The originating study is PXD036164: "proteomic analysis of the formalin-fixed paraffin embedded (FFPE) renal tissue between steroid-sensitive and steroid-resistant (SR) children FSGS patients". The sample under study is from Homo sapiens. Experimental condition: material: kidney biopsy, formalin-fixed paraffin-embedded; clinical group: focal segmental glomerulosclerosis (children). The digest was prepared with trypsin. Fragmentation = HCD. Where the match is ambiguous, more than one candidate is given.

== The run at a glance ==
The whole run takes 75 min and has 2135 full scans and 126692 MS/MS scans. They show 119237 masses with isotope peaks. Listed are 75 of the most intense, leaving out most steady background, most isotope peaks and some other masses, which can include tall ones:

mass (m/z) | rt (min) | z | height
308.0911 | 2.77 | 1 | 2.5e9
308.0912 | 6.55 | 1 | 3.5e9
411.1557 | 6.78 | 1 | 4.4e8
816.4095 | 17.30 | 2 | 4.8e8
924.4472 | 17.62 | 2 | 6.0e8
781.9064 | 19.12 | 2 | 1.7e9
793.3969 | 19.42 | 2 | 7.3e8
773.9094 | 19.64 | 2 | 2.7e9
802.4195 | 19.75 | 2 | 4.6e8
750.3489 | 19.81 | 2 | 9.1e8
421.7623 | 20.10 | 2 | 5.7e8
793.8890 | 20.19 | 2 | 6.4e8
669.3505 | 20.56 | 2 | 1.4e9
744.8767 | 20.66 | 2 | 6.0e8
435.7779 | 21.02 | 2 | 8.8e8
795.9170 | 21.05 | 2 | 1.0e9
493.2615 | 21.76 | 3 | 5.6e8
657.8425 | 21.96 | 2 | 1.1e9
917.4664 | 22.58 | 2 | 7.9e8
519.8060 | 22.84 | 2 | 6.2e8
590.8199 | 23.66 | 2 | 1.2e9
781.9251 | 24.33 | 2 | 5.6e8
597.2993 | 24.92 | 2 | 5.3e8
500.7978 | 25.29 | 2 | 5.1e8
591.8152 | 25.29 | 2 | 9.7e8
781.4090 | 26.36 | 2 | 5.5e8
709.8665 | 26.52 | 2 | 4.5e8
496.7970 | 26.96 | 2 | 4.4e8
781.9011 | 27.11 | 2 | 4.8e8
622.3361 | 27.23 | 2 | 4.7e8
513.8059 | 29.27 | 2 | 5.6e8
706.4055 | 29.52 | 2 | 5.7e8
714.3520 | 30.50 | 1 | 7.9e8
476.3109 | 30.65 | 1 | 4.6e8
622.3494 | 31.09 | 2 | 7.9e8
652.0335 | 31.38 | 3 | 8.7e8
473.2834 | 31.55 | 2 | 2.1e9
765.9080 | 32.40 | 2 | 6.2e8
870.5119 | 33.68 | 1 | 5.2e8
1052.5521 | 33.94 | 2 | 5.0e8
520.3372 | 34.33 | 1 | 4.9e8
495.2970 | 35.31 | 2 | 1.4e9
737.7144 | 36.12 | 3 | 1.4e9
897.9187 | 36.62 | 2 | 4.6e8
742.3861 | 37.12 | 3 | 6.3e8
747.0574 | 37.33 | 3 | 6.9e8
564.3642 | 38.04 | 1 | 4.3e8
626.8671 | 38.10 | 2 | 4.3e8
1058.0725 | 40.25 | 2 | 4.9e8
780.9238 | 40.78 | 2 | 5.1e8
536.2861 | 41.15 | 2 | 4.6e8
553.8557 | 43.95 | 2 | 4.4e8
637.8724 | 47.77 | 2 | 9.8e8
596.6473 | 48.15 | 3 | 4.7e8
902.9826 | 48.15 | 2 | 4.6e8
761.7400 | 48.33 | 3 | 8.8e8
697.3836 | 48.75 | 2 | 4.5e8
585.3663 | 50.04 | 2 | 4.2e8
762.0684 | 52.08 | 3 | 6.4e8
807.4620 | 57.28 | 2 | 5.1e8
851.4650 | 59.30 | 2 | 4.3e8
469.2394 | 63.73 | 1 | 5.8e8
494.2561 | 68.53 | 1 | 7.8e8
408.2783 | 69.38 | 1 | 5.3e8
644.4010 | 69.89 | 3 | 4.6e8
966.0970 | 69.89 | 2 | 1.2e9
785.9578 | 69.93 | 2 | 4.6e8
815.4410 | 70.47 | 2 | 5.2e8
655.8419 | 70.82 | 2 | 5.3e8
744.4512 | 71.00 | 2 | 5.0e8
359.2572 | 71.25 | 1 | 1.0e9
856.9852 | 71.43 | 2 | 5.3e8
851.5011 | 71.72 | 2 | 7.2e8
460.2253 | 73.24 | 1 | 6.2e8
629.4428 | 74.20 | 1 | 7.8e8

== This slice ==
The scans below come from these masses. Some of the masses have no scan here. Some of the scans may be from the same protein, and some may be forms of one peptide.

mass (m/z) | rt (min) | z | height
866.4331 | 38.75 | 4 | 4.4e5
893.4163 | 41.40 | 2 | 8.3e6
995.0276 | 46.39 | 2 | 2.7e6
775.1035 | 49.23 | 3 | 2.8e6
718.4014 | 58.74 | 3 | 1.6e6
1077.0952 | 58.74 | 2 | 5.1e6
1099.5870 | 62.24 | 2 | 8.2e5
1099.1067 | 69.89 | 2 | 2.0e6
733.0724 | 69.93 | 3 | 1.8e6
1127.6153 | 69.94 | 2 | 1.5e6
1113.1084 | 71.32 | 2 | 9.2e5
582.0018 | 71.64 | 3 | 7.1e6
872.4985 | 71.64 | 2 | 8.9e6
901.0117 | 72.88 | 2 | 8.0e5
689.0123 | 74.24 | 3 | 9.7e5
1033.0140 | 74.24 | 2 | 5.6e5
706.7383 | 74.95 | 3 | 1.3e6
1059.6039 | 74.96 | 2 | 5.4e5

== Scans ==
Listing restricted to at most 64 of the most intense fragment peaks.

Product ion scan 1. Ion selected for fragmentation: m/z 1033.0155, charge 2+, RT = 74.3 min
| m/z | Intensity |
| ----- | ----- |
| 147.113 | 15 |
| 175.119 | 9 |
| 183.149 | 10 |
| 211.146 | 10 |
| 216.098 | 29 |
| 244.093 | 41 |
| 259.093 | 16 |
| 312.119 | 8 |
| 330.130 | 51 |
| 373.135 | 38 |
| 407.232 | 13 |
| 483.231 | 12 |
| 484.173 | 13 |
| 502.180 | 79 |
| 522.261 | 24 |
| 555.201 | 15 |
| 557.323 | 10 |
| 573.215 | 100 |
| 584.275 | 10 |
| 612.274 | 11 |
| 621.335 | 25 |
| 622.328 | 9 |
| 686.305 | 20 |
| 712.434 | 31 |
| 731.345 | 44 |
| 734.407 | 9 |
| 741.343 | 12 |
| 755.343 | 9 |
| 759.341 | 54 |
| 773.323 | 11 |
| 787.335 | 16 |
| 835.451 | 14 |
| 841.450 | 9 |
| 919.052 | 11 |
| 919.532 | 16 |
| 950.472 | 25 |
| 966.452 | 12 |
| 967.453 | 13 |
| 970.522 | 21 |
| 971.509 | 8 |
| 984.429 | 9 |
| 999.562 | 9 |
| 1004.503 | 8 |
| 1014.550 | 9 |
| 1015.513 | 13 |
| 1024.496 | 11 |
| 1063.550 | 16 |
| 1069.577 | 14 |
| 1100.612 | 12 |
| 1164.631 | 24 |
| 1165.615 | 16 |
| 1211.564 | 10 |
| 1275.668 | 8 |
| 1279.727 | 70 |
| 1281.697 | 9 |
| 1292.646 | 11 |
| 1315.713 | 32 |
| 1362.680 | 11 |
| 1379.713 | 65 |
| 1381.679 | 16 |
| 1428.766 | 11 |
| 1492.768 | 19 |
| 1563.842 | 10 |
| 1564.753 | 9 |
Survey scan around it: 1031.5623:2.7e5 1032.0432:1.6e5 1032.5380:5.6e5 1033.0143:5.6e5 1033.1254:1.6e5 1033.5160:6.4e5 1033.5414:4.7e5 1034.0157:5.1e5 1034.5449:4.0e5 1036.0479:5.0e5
What each peak is: 147.113: y1, 407.232: y3, 522.261: y4, 621.335: y5, 734.407: y6, 835.451: y7, 950.472: y8, 1063.550: y9, 1164.631: y10, 1379.713: y12, 1492.768: y13, 1563.842: y14, 244.093: b2, 373.135: b3, 502.180: b4, 573.215: b5, 686.305: b6, 773.323: b7, 1275.668: y11-NH3, 1315.713: y12-CH4SO, 1362.680: y12-NH3, 484.173: b4-H2O, 555.201: b5-H2O, 984.429: b9-H2O, 216.098: a2, 1024.496: prec-NH3^2+, 259.093: int EE, 312.119: int AEE-H2O, 330.130: int AEE
Proposed sequence: [Carbamidomethyl]-DAEEAISQTIDTIVDM[Oxidation]IK (confidence 70%)

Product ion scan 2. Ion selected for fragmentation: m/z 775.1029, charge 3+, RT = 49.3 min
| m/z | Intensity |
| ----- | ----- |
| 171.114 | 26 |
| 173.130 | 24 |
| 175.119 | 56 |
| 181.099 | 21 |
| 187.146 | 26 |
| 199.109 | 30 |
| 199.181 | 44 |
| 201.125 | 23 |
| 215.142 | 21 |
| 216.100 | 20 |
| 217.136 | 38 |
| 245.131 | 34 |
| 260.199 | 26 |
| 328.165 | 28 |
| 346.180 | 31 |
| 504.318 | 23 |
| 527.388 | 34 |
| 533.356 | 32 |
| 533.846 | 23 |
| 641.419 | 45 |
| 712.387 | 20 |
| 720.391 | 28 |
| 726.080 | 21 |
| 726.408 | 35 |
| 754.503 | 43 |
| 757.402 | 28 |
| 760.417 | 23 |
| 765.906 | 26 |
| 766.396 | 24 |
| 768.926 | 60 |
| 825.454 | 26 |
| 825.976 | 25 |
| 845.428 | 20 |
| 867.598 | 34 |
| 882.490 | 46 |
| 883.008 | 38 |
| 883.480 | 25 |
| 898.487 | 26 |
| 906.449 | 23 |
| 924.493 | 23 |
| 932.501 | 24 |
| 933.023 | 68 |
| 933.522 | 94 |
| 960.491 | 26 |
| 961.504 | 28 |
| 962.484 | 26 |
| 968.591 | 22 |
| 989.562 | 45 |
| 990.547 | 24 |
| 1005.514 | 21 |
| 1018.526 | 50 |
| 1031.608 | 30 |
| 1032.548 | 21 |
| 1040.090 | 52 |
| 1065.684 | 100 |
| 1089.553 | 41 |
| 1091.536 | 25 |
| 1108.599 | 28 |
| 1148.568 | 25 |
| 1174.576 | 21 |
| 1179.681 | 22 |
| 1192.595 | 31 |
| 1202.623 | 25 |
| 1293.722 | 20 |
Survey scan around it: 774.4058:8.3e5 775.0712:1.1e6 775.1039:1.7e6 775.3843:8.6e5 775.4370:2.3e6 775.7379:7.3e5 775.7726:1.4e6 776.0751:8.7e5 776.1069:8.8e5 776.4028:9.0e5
What each peak is: 175.119: y1, 641.419: y5, 754.503: y6, 867.598: y7, 1065.684: y9, 533.356: y9^2+, 768.926: y13^2+, 882.490: y15^2+, 933.023: y16^2+, 989.562: y17^2+, 1040.090: y18^2+, 726.080: y19^3+, 245.131: b2, 346.180: b3, 760.417: y13-NH3^2+, 924.493: y16-NH3^2+, 328.165: b3-H2O, 883.480: b8-H2O, 217.136: a2, 726.408: y19^3+ isotope, 933.522: y16^2+ isotope
Proposed sequence: FPTLTNINENNPTLLNPIK[Methyl]R (confidence 35%)

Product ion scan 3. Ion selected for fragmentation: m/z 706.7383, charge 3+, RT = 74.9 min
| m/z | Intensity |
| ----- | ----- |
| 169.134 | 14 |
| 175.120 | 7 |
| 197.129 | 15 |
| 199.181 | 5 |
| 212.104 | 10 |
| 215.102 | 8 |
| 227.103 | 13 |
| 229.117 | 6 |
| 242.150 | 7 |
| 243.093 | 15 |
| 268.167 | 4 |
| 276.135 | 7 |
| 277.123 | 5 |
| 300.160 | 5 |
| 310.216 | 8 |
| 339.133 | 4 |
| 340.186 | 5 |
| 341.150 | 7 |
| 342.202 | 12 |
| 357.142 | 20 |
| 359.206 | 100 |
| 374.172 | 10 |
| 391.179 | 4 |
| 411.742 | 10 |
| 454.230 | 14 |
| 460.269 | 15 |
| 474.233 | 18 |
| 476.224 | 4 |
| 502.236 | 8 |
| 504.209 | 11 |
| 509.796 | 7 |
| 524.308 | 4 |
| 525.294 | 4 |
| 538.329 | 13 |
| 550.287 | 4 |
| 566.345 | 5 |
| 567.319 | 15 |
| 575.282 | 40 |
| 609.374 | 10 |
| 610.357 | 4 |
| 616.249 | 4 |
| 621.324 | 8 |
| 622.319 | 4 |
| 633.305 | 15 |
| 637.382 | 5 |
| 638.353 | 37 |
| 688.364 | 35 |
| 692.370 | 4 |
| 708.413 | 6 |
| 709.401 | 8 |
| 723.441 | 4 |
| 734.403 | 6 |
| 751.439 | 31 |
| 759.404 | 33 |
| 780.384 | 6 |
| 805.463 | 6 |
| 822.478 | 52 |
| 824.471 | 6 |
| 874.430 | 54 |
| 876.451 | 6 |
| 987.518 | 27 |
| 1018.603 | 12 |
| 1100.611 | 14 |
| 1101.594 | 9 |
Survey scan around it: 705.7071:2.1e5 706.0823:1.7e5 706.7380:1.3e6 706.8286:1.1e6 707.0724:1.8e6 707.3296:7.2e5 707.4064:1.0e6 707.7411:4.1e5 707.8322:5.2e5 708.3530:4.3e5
What each peak is: 175.120: y1, 359.206: y3, 474.233: y4, 575.282: y5, 688.364: y6, 759.404: y7, 874.430: y8, 987.518: y9, 1100.611: y10, 212.104: b2, 341.150: b3, 454.230: b4, 567.319: b5, 638.353: b6, 751.439: b7, 822.478: b8, 1018.603: b10, 824.471: y16-NH3^2+, 550.287: b5-NH3, 621.324: b6-NH3, 610.357: a6, 723.441: a7, 169.134: int PV-CO, 197.129: int PV, 227.103: int PE, 268.167: int APV, 310.216: int PVL, 340.186: int PEI, 342.202: int LLD, 524.308: int PEILA, 538.329: int PVLLD
Proposed sequence: NPEILAIAPVLLDALTDPSR (confidence 99%)

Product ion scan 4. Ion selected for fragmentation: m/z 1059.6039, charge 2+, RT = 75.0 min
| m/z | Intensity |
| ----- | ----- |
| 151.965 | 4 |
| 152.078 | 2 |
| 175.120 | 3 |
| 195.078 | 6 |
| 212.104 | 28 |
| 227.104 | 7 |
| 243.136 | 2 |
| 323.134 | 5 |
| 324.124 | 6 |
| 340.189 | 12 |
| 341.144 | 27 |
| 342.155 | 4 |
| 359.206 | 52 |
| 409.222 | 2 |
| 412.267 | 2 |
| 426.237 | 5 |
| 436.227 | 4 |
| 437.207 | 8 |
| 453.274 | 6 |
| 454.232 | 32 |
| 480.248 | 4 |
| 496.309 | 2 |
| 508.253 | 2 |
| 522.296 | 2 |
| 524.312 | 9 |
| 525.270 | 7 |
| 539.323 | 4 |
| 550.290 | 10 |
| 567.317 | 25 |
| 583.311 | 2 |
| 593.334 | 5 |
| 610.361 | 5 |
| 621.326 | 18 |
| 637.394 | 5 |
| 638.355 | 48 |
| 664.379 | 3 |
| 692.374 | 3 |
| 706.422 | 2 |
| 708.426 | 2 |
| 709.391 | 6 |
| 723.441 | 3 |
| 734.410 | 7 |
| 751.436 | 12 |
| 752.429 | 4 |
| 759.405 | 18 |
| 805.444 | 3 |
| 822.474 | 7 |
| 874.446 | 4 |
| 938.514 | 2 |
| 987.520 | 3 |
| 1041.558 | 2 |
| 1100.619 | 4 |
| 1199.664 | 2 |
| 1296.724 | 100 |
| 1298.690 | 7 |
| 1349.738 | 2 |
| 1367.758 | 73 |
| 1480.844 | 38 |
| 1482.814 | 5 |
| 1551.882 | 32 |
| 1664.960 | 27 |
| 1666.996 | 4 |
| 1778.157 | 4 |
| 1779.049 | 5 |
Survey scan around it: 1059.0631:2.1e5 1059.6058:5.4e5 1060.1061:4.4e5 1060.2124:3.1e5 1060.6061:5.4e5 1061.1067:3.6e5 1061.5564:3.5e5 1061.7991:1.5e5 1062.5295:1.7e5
The same neutral mass as scan 3, at another charge and at about the same time. Shared peaks include that scan's b5, b6, b7, b8, y1, y3, y7 and y9.
What each peak is: 175.120: y1, 359.206: y3, 759.405: y7, 987.520: y9, 1199.664: y11, 1296.724: y12, 1367.758: y13, 1480.844: y14, 1551.882: y15, 1664.960: y16, 212.104: b2, 341.144: b3, 454.232: b4, 567.317: b5, 638.355: b6, 751.436: b7, 822.474: b8, 1349.738: y13-H2O, 195.078: b2-NH3, 323.134: b3-H2O, 324.124: b3-NH3, 437.207: b4-NH3, 550.290: b5-NH3, 621.326: b6-NH3, 734.410: b7-NH3, 805.444: b8-NH3, 426.237: a4, 539.323: a5, 610.361: a6, 723.441: a7, 227.104: int PE, 243.136: int EI, 340.189: int PEI, 453.274: int PEIL, 524.312: int PEILA, 637.394: int PEILAI
Proposed sequence: NPEILAIAPVLLDALTDPSR (confidence 99%)

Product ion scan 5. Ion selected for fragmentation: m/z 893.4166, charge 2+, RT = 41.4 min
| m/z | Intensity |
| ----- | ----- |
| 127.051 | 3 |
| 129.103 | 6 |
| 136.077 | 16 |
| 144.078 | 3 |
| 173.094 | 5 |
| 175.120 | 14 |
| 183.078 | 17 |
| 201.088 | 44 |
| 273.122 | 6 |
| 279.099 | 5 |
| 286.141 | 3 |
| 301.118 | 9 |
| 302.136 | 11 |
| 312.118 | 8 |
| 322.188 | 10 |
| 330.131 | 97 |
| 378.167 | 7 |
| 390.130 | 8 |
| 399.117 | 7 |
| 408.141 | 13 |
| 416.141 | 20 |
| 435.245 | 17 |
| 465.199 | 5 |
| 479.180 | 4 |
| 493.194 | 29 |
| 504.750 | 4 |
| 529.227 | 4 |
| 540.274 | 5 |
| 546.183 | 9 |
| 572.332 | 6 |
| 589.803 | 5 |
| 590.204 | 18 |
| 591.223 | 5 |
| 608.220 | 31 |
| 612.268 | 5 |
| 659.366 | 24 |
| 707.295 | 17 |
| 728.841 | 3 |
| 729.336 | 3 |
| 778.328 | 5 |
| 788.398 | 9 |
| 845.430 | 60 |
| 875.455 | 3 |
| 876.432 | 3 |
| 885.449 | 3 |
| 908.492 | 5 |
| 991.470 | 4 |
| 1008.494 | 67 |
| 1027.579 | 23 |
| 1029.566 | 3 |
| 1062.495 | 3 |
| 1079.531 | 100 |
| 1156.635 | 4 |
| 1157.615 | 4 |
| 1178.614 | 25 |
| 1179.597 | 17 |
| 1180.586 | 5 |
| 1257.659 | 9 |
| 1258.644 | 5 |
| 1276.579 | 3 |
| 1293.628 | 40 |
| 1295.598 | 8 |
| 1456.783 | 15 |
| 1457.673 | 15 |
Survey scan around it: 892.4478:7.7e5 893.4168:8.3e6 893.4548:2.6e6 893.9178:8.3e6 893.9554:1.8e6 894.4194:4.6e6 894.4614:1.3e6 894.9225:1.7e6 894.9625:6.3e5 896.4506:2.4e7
What each peak is: 175.120: y1, 322.188: y2, 572.332: y4, 659.366: y5, 845.430: y7, 1008.494: y8, 504.750: y8^2+, 1079.531: y9, 540.274: y9^2+, 589.803: y10^2+, 1293.628: y11, 201.088: b2, 330.131: b3, 493.194: b4, 608.220: b5, 707.295: b6, 778.328: b7, 991.470: y8-NH3, 1062.495: y9-NH3, 183.078: b2-H2O, 312.118: b3-H2O, 173.094: a2, 302.136: a3, 465.199: a4, 279.099: int YD, 286.141: int DVA, 378.167: int YDV, 390.130: int EYD-H2O, 408.141: int EYD, 479.180: int AEYD, 136.077: imm. Y
Proposed sequence: [Formyl]-TAEYDVAYGESHLFR (confidence 90%)

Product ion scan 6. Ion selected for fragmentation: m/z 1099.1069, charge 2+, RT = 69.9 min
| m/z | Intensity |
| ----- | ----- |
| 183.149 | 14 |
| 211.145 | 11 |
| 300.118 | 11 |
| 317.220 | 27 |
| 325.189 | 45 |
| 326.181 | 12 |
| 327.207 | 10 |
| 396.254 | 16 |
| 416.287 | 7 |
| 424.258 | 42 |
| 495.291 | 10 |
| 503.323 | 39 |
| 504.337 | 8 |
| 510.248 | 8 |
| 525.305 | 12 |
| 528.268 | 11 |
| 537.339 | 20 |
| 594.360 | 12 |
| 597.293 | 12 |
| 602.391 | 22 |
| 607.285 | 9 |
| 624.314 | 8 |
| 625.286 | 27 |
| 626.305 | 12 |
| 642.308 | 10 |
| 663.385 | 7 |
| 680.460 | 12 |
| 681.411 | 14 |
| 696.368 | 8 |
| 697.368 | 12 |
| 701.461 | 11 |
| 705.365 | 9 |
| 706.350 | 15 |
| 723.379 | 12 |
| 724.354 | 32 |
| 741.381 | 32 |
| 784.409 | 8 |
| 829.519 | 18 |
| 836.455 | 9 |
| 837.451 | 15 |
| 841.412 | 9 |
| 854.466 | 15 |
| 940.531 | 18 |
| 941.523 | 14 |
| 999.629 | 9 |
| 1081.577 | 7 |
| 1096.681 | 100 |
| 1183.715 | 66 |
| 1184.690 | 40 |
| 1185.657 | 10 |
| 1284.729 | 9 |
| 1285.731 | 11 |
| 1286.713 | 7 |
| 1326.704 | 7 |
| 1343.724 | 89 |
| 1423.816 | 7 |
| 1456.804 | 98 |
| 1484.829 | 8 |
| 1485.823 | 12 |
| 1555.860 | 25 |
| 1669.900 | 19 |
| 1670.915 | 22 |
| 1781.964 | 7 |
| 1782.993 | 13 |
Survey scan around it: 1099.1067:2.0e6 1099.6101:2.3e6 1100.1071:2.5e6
What each peak is: 317.220: y3, 416.287: y4, 503.323: y5, 602.391: y6, 701.461: y7, 829.519: y8, 999.629: y10, 1096.681: y11, 1183.715: y12, 1343.724: y13, 1456.804: y14, 1555.860: y15, 1782.993: y17, 940.531: y18^2+, 528.268: b5, 642.308: b6, 741.381: b7, 854.466: b8, 1326.704: y13-NH3, 300.118: b3-H2O, 510.248: b5-H2O, 625.286: b6-NH3, 723.379: b7-H2O, 724.354: b7-NH3, 836.455: b8-H2O, 837.451: b8-NH3, 183.149: int PL-CO, 211.145: int PL, 325.189: int PLN, 424.258: int PLNV, 495.291: int PGIQV, 537.339: int PLNVL, 594.360: int PGIQVV
Proposed sequence: DTTPLNVLC[Carbamidomethyl]SPGIQVVSVGIK (confidence 99%)

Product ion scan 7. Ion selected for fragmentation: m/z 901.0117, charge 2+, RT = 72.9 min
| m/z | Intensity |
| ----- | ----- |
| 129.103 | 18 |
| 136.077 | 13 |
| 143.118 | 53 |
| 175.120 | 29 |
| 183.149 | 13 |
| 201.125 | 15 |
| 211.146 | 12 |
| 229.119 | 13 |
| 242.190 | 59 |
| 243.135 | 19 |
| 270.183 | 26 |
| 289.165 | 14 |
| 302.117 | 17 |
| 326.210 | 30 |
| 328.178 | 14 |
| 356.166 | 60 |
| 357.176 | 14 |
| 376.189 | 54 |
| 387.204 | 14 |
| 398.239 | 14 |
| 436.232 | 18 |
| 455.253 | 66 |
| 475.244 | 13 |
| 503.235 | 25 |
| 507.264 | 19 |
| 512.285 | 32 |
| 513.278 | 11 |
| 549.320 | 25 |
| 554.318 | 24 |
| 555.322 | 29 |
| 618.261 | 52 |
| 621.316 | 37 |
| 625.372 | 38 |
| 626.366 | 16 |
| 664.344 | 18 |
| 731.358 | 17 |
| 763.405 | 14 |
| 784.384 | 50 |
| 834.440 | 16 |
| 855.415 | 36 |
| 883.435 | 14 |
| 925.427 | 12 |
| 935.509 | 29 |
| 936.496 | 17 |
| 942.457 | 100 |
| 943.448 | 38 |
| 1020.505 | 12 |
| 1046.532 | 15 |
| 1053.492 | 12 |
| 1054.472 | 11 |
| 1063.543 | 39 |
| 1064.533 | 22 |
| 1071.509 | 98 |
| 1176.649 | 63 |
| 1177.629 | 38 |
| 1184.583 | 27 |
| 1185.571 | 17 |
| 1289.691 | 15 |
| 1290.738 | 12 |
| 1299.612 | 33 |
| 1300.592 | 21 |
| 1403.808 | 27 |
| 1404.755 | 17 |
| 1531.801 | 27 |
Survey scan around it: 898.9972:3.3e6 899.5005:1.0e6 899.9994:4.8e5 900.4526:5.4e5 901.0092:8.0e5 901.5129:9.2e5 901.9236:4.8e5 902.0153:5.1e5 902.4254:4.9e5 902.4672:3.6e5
What each peak is: 175.120: y1, 549.320: y4, 664.344: y5, 763.405: y6, 834.440: y7, 935.509: y8, 1063.543: y9, 1176.649: y10, 1531.801: y13, 270.183: b2, 398.239: b3, 512.285: b4, 625.372: b5, 1046.532: y9-NH3, 143.118: a1, 242.190: a2
Proposed sequence: [Carbamidomethyl]-LVQNIIQTAVDQFVR (confidence 70%)

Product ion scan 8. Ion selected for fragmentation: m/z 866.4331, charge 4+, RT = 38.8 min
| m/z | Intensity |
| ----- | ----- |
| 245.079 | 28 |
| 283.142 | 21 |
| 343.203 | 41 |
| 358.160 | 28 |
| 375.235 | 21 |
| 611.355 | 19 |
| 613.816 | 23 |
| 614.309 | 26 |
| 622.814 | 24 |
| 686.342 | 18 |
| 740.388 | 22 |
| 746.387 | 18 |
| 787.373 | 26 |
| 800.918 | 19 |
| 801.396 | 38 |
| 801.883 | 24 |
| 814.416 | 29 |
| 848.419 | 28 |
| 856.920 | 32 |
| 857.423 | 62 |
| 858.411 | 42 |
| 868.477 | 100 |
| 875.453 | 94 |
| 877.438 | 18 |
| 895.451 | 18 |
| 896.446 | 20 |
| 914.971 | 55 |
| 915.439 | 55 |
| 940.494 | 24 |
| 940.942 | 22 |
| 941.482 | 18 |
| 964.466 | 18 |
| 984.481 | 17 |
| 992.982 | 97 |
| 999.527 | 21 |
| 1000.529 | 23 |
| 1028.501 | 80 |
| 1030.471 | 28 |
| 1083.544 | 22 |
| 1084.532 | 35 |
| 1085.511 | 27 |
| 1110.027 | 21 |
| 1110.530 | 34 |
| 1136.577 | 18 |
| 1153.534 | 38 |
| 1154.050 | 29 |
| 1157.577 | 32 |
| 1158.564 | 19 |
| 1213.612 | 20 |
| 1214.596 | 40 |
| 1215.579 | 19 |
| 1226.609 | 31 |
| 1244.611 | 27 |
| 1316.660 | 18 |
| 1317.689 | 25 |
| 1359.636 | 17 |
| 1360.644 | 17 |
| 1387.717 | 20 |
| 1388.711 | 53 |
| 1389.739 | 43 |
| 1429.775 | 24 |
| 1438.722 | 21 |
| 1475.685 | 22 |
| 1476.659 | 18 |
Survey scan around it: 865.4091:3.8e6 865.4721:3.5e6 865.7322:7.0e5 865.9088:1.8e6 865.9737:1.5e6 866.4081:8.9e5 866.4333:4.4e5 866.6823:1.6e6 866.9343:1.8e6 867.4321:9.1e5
What each peak is: 375.235: y3, 611.355: y5, 868.477: y7, 1214.596: y10, 964.466: y16^2+, 992.982: y17^2+, 1028.501: y18^2+, 1110.027: y19^2+, 1153.534: y20^2+, 245.079: b2, 358.160: b3, 875.453: b7, 1157.577: b10, 1244.611: b11, 622.814: b11^2+, 1110.530: y9-NH3, 984.481: y17-NH3^2+, 857.423: b7-H2O, 858.411: b7-NH3, 1226.609: b11-H2O, 613.816: b11-H2O^2+, 614.309: b11-NH3^2+
Proposed sequence: DELVK[Methyl]FEPGQSYAGVVQYSHSQMQEHVSLR (confidence 30%); alternatively DELVKFE[Methyl]PGQSYAGVVQYSHSQMQEHVSLR (confidence 10%)

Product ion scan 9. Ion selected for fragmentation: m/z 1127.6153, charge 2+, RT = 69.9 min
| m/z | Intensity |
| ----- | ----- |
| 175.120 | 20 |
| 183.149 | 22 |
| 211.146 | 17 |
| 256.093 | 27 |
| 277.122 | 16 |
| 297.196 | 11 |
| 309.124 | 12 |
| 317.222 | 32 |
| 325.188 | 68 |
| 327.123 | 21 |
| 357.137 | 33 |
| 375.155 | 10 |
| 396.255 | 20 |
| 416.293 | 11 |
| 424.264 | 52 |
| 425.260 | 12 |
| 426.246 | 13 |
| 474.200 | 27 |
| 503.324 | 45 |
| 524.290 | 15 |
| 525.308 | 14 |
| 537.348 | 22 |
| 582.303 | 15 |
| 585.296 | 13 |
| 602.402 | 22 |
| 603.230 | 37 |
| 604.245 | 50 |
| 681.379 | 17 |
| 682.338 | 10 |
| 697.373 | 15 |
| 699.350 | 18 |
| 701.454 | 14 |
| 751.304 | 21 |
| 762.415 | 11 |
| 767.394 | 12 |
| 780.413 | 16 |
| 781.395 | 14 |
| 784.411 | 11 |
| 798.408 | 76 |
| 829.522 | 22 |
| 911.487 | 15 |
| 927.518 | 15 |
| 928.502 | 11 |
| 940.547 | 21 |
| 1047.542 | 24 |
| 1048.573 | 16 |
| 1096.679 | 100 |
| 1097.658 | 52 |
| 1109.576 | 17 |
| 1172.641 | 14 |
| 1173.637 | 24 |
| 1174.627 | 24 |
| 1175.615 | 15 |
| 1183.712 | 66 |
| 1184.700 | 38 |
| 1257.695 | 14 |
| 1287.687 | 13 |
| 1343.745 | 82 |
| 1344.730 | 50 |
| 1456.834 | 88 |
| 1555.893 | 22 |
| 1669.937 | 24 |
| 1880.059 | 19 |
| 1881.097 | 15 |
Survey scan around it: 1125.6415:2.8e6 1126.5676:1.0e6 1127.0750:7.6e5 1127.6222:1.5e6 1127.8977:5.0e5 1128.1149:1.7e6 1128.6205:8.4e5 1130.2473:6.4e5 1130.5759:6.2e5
What each peak is: 317.222: y3, 416.293: y4, 503.324: y5, 602.402: y6, 701.454: y7, 829.522: y8, 1096.679: y11, 1183.712: y12, 1343.745: y13, 1456.834: y14, 1555.893: y15, 1669.937: y16, 1880.059: y18, 940.547: y18^2+, 375.155: b3, 585.296: b5, 699.350: b6, 798.408: b7, 911.487: b8, 256.093: b2-H2O, 357.137: b3-H2O, 781.395: b7-NH3, 183.149: int PL-CO, 211.146: int PL, 325.188: int PLN, 537.348: int PLNVL, 697.373: int PLNVLC[Carbamidomethyl]
Proposed sequence: [Carbamidomethyl]-DTTPLNVLC[Carbamidomethyl]SPGIQVVSVGIK (confidence 40%); alternatively D[Carbamidomethyl]TTPLNVLC[Carbamidomethyl]SPGIQVVSVGIK (confidence 20%)

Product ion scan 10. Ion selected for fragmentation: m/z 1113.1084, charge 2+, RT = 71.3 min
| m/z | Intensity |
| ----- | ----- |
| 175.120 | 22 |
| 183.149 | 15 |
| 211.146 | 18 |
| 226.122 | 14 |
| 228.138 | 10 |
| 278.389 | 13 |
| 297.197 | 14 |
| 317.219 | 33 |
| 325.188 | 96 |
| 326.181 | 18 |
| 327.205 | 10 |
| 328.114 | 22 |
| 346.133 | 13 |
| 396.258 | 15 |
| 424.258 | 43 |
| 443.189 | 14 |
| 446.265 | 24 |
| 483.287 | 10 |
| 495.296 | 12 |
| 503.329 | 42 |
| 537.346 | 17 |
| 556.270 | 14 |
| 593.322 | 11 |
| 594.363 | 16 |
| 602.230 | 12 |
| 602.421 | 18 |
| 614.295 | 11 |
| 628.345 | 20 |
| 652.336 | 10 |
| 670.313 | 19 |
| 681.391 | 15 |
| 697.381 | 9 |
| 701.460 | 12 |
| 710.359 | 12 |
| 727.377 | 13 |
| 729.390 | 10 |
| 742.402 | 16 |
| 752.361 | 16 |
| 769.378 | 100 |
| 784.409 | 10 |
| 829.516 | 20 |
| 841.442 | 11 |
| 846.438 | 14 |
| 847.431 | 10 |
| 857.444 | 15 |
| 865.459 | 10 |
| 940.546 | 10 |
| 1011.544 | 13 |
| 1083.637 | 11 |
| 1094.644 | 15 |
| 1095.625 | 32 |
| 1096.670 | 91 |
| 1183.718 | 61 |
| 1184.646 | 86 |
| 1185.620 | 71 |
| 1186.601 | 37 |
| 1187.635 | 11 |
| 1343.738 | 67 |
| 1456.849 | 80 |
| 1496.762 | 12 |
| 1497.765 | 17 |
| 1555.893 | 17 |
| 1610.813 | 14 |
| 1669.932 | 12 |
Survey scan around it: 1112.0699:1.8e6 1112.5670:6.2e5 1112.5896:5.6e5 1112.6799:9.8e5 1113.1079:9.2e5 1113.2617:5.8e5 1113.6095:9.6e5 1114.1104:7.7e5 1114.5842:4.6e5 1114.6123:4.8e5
Against scan 6, this peptide measures about 28.00 Da heavier. Recurring here: that scan's y3, y7, y8, y11, y12, y13, y15 and y18^2+. Moved by the same mass: scan 6's b5 to 556.270, b6 to 670.313, b7 to 769.378.
What each peak is: 317.219: y3, 701.460: y7, 829.516: y8, 1096.670: y11, 1183.718: y12, 1343.738: y13, 1555.893: y15, 1669.932: y16, 940.546: y18^2+, 556.270: b5, 670.313: b6, 769.378: b7, 328.114: b3-H2O, 752.361: b7-NH3, 325.188: int PLN, 327.205: int LNV, 424.258: int PLNV, 495.296: int PGIQV, 537.346: int PLNVL, 594.363: int PGIQVV
Proposed sequence: [Formyl]-DTTPLNVLC[Carbamidomethyl]SPGIQVVSVGIK (confidence 50%); alternatively DT[Formyl]TPLNVLC[Carbamidomethyl]SPGIQVVSVGIK (confidence 15%); alternatively DTT[Formyl]PLNVLC[Carbamidomethyl]SPGIQVVSVGIK (confidence 15%)

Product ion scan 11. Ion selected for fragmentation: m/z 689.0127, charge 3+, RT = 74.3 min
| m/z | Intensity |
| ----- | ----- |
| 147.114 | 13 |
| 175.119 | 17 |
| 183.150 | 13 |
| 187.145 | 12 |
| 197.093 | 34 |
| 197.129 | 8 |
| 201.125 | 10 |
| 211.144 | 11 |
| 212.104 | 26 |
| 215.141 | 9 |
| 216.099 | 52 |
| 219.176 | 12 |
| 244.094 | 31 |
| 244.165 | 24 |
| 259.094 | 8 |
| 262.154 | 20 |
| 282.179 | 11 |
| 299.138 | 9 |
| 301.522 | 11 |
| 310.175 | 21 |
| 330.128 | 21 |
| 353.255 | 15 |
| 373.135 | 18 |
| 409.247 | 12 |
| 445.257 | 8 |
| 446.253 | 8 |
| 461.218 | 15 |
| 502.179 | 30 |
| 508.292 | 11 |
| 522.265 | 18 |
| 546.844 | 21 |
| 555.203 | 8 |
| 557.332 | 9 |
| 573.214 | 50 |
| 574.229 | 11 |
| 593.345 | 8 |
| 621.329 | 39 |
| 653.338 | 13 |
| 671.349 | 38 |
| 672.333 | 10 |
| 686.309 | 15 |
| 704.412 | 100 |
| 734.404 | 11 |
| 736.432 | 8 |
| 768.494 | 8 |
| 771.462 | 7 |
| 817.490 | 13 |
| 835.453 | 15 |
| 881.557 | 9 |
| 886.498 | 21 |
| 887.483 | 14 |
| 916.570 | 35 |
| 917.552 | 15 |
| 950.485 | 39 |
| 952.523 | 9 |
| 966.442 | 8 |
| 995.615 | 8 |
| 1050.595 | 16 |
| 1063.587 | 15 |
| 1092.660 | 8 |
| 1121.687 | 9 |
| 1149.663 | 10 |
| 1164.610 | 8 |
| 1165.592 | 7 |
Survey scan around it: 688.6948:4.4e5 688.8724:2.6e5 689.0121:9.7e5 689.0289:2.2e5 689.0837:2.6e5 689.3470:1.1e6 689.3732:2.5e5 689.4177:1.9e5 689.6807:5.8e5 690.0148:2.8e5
What each peak is: 147.114: y1, 522.265: y4, 621.329: y5, 734.404: y6, 835.453: y7, 950.485: y8, 1063.587: y9, 1164.610: y10, 244.094: b2, 373.135: b3, 502.179: b4, 573.214: b5, 686.309: b6, 557.332: y5-CH4SO, 771.462: y7-CH4SO, 555.203: b5-H2O, 216.099: a2, 330.128: int AEE
Proposed sequence: [Carbamidomethyl]-DAEEAISQTIDTIVDM[Oxidation]IK (confidence 70%)

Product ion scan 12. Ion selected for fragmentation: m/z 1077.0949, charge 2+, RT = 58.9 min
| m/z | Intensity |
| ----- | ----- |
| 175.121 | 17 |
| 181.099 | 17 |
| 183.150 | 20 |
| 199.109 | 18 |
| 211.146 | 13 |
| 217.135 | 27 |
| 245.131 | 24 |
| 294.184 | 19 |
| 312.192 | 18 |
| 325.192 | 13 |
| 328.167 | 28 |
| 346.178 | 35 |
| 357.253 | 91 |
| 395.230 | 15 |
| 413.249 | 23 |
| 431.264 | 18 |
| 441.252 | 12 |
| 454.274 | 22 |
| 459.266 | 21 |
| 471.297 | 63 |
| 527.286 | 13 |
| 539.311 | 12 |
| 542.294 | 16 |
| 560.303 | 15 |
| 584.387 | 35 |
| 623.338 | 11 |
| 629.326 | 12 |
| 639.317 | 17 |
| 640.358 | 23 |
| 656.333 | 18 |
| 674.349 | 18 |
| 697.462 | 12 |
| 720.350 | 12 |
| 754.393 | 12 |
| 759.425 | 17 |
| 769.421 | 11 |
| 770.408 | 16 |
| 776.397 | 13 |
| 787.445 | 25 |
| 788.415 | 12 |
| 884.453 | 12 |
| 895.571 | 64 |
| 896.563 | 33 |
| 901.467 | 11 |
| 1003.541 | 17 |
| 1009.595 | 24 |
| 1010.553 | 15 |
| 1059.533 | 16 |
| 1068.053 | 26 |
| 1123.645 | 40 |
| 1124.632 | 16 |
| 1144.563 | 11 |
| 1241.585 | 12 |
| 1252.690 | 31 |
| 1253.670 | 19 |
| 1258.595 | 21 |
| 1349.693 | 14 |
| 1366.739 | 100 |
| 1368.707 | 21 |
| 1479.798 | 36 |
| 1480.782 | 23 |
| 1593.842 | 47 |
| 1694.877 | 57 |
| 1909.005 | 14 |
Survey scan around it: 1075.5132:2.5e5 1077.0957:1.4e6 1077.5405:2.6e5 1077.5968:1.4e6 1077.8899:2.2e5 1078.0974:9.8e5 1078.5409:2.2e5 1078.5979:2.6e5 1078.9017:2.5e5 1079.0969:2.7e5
What each peak is: 357.253: y3, 471.297: y4, 584.387: y5, 697.462: y6, 895.571: y8, 1009.595: y9, 1123.645: y10, 1252.690: y11, 1366.739: y12, 1479.798: y13, 1593.842: y14, 1694.877: y15, 1909.005: y17, 1003.541: y18^2+, 245.131: b2, 346.178: b3, 459.266: b4, 560.303: b5, 674.349: b6, 787.445: b7, 901.467: b8, 1144.563: b10, 1258.595: b11, 454.274: y4-NH3, 1349.693: y12-NH3, 788.415: y14-H2O^2+, 328.167: b3-H2O, 441.252: b4-H2O, 542.294: b5-H2O, 656.333: b6-H2O, 769.421: b7-H2O, 770.408: b7-NH3, 884.453: b8-NH3, 1241.585: b11-NH3, 217.135: a2, 431.264: a4, 181.099: int PT-H2O, 183.150: int PI-CO, 199.109: int PT, 211.146: int PI, 312.192: int PTL, 527.286: int PTLTN
Proposed sequence: FPTLTNINENNPTLLNPIK (confidence 99%)

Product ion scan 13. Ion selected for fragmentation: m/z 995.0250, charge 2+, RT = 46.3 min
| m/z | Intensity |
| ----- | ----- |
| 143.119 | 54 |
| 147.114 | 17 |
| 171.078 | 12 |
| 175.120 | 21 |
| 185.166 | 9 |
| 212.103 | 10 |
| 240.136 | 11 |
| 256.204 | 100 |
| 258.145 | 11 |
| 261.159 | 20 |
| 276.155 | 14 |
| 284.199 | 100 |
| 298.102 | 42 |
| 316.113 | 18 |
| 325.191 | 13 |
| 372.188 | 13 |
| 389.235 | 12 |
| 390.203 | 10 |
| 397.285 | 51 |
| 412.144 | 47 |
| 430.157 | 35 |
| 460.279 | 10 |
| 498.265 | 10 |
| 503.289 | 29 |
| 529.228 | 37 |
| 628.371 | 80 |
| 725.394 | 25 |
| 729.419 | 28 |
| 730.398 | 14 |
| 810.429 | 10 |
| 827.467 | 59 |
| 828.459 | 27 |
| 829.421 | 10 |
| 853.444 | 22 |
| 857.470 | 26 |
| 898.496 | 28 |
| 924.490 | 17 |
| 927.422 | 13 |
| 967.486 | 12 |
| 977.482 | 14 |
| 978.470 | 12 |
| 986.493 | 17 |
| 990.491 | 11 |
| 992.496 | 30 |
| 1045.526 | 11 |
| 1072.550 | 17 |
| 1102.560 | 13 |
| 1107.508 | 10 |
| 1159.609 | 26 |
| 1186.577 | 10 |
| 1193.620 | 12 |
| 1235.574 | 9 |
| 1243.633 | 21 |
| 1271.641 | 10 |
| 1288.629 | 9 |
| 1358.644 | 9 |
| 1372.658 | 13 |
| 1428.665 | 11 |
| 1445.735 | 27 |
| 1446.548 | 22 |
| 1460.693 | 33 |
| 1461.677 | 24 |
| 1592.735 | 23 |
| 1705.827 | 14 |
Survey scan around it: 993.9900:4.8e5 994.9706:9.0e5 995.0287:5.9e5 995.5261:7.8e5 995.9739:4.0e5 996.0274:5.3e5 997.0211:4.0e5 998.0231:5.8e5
What each peak is: 147.114: y1, 276.155: y2, 389.235: y3, 460.279: y4, 628.371: y6, 729.419: y7, 857.470: y9, 1072.550: y11, 1243.633: y13, 1358.644: y14, 1592.735: y16, 1705.827: y17, 284.199: b2, 397.285: b3, 258.145: y2-H2O, 1428.665: y15-NH3, 143.119: a1, 256.204: a2, 986.493: prec-NH3^2+, 240.136: int PAA, 261.159: int LF
Proposed sequence: [Carbamidomethyl]-LLLFSDGNSQGATPAAIEK (confidence 70%)

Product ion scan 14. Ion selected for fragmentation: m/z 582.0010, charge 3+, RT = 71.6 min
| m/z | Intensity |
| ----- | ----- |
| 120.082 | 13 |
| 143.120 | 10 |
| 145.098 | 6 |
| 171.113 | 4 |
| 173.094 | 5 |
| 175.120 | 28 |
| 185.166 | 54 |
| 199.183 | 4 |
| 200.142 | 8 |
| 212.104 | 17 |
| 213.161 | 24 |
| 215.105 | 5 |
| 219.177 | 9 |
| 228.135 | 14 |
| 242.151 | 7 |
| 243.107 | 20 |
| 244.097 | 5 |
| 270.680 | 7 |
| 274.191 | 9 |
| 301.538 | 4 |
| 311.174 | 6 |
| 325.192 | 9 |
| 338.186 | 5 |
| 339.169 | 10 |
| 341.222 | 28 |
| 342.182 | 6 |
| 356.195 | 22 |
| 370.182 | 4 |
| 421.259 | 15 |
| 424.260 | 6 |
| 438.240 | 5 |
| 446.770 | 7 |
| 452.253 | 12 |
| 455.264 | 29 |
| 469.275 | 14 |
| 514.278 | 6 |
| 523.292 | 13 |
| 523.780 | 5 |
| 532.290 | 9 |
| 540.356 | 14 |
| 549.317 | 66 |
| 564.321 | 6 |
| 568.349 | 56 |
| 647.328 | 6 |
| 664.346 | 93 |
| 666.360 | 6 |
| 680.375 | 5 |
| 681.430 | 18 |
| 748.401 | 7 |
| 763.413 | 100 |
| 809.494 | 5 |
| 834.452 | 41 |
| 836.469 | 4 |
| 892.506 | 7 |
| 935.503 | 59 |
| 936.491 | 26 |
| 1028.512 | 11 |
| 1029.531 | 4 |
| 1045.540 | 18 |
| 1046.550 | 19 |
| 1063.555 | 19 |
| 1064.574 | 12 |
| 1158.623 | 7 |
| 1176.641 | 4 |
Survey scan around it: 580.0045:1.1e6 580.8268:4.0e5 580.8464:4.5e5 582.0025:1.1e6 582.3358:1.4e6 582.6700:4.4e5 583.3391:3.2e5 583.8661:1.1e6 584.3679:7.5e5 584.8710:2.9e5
What each peak is: 175.120: y1, 274.191: y2, 421.259: y3, 549.317: y4, 664.346: y5, 763.413: y6, 834.452: y7, 935.503: y8, 1063.555: y9, 532.290: y9^2+, 1176.641: y10, 213.161: b2, 341.222: b3, 455.264: b4, 568.349: b5, 681.430: b6, 809.494: b7, 647.328: y5-NH3, 1045.540: y9-H2O, 1158.623: y10-H2O, 438.240: b4-NH3, 185.166: a2, 540.356: a5, 143.120: int AV-CO, 145.098: int TA-CO, 171.113: int AV, 173.094: int TA, 200.142: int VQ-CO, 215.105: int VD, 228.135: int VQ, 242.151: int IQ, 244.097: int DQ, 342.182: int VQN, 356.195: int QNI, 120.082: imm. F, 1046.550: y9-H2O isotope
Proposed sequence: LVQNIIQTAVDQFVR (confidence 99%)

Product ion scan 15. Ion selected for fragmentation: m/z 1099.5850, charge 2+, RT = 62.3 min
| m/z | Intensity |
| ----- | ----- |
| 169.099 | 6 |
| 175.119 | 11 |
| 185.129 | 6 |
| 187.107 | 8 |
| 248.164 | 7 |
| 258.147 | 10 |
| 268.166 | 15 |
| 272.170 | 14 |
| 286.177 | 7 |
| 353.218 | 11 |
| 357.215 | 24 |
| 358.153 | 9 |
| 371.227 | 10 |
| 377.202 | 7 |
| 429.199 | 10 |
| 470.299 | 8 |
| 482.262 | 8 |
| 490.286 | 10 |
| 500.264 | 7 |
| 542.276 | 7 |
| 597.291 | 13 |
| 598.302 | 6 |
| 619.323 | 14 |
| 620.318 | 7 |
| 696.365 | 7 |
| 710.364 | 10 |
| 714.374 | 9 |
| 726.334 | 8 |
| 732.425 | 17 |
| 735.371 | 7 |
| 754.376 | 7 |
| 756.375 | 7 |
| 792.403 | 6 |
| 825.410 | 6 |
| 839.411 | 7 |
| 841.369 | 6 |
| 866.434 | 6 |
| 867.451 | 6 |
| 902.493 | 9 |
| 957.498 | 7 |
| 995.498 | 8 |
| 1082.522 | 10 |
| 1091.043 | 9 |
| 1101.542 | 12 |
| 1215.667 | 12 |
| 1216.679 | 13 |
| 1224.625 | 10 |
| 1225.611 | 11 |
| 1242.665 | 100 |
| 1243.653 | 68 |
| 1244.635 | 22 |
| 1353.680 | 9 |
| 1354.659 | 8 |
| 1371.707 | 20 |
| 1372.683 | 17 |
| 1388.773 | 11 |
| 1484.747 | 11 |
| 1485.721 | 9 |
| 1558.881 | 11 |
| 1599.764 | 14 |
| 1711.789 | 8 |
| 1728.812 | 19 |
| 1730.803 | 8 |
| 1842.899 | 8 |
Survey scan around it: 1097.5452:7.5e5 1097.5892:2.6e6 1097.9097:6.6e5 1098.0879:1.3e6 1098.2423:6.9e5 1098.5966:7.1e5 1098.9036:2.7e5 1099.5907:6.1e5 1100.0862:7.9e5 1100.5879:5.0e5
What each peak is: 248.164: y2, 377.202: y3, 490.286: y4, 619.323: y5, 732.425: y6, 1242.665: y11, 1371.707: y12, 187.107: b2, 286.177: b3, 357.215: b4, 470.299: b5, 714.374: b7, 1353.680: b13, 1224.625: y11-H2O, 1225.611: y11-NH3, 1354.659: y12-NH3, 169.099: b2-H2O, 268.166: b3-H2O, 696.365: b7-H2O, 1091.043: prec-NH3^2+, 258.147: int SVA, 429.199: int AIED
Proposed sequence: VSVAIEDLEPENGILELETK (confidence 99%)

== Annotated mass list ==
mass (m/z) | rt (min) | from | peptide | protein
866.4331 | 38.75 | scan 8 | DELVK[Methyl]FEPGQSYAGVVQYSHSQMQEHVSLR (only a guess) | COL6A1, if the peptide is right
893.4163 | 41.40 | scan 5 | [Formyl]-TAEYDVAYGESHLFR | COL6A1
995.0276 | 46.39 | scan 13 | [Carbamidomethyl]-LLLFSDGNSQGATPAAIEK (uncertain) | COL6A1, if the peptide is right
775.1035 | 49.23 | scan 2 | FPTLTNINENNPTLLNPIK[Methyl]R (only a guess) | MT-ND5, if the peptide is right
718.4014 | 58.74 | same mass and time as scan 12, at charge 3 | FPTLTNINENNPTLLNPIK | MT-ND5
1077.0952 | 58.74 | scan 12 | FPTLTNINENNPTLLNPIK | MT-ND5
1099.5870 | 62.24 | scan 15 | VSVAIEDLEPENGILELETK | AKAP12
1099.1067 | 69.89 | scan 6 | DTTPLNVLC[Carbamidomethyl]SPGIQVVSVGIK | COL6A1
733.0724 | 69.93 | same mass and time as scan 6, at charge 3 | DTTPLNVLC[Carbamidomethyl]SPGIQVVSVGIK | COL6A1
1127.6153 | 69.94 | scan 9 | [Carbamidomethyl]-DTTPLNVLC[Carbamidomethyl]SPGIQVVSVGIK (only a guess) | COL6A1, if the peptide is right
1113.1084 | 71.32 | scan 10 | [Formyl]-DTTPLNVLC[Carbamidomethyl]SPGIQVVSVGIK (uncertain) | COL6A1, if the peptide is right
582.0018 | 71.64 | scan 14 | LVQNIIQTAVDQFVR | AKAP12
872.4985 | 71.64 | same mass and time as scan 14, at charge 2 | LVQNIIQTAVDQFVR | AKAP12
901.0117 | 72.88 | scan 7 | [Carbamidomethyl]-LVQNIIQTAVDQFVR (uncertain) | AKAP12, if the peptide is right
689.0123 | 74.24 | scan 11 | [Carbamidomethyl]-DAEEAISQTIDTIVDM[Oxidation]IK (uncertain) | COL6A1, if the peptide is right
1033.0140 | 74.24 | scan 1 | [Carbamidomethyl]-DAEEAISQTIDTIVDM[Oxidation]IK (uncertain) | COL6A1, if the peptide is right
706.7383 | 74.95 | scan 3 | NPEILAIAPVLLDALTDPSR | GCN1
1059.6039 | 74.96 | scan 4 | NPEILAIAPVLLDALTDPSR | GCN1

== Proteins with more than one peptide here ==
- Scans 5 and 6: 2 peptides of Collagen alpha-1(VI) chain (COL6A1, P12109). These scans cover residues 737-757 and 991-1005 of its 1028 residues. Scans 1, 8, 9, 10, 11 and 13 may belong here too.
- Scans 14 and 15: 2 peptides of A-kinase anchor protein 12 (AKAP12, Q02952). These scans cover residues 1526-1545 and 1549-1563 of its 1782 residues. Scan 7 may belong here too.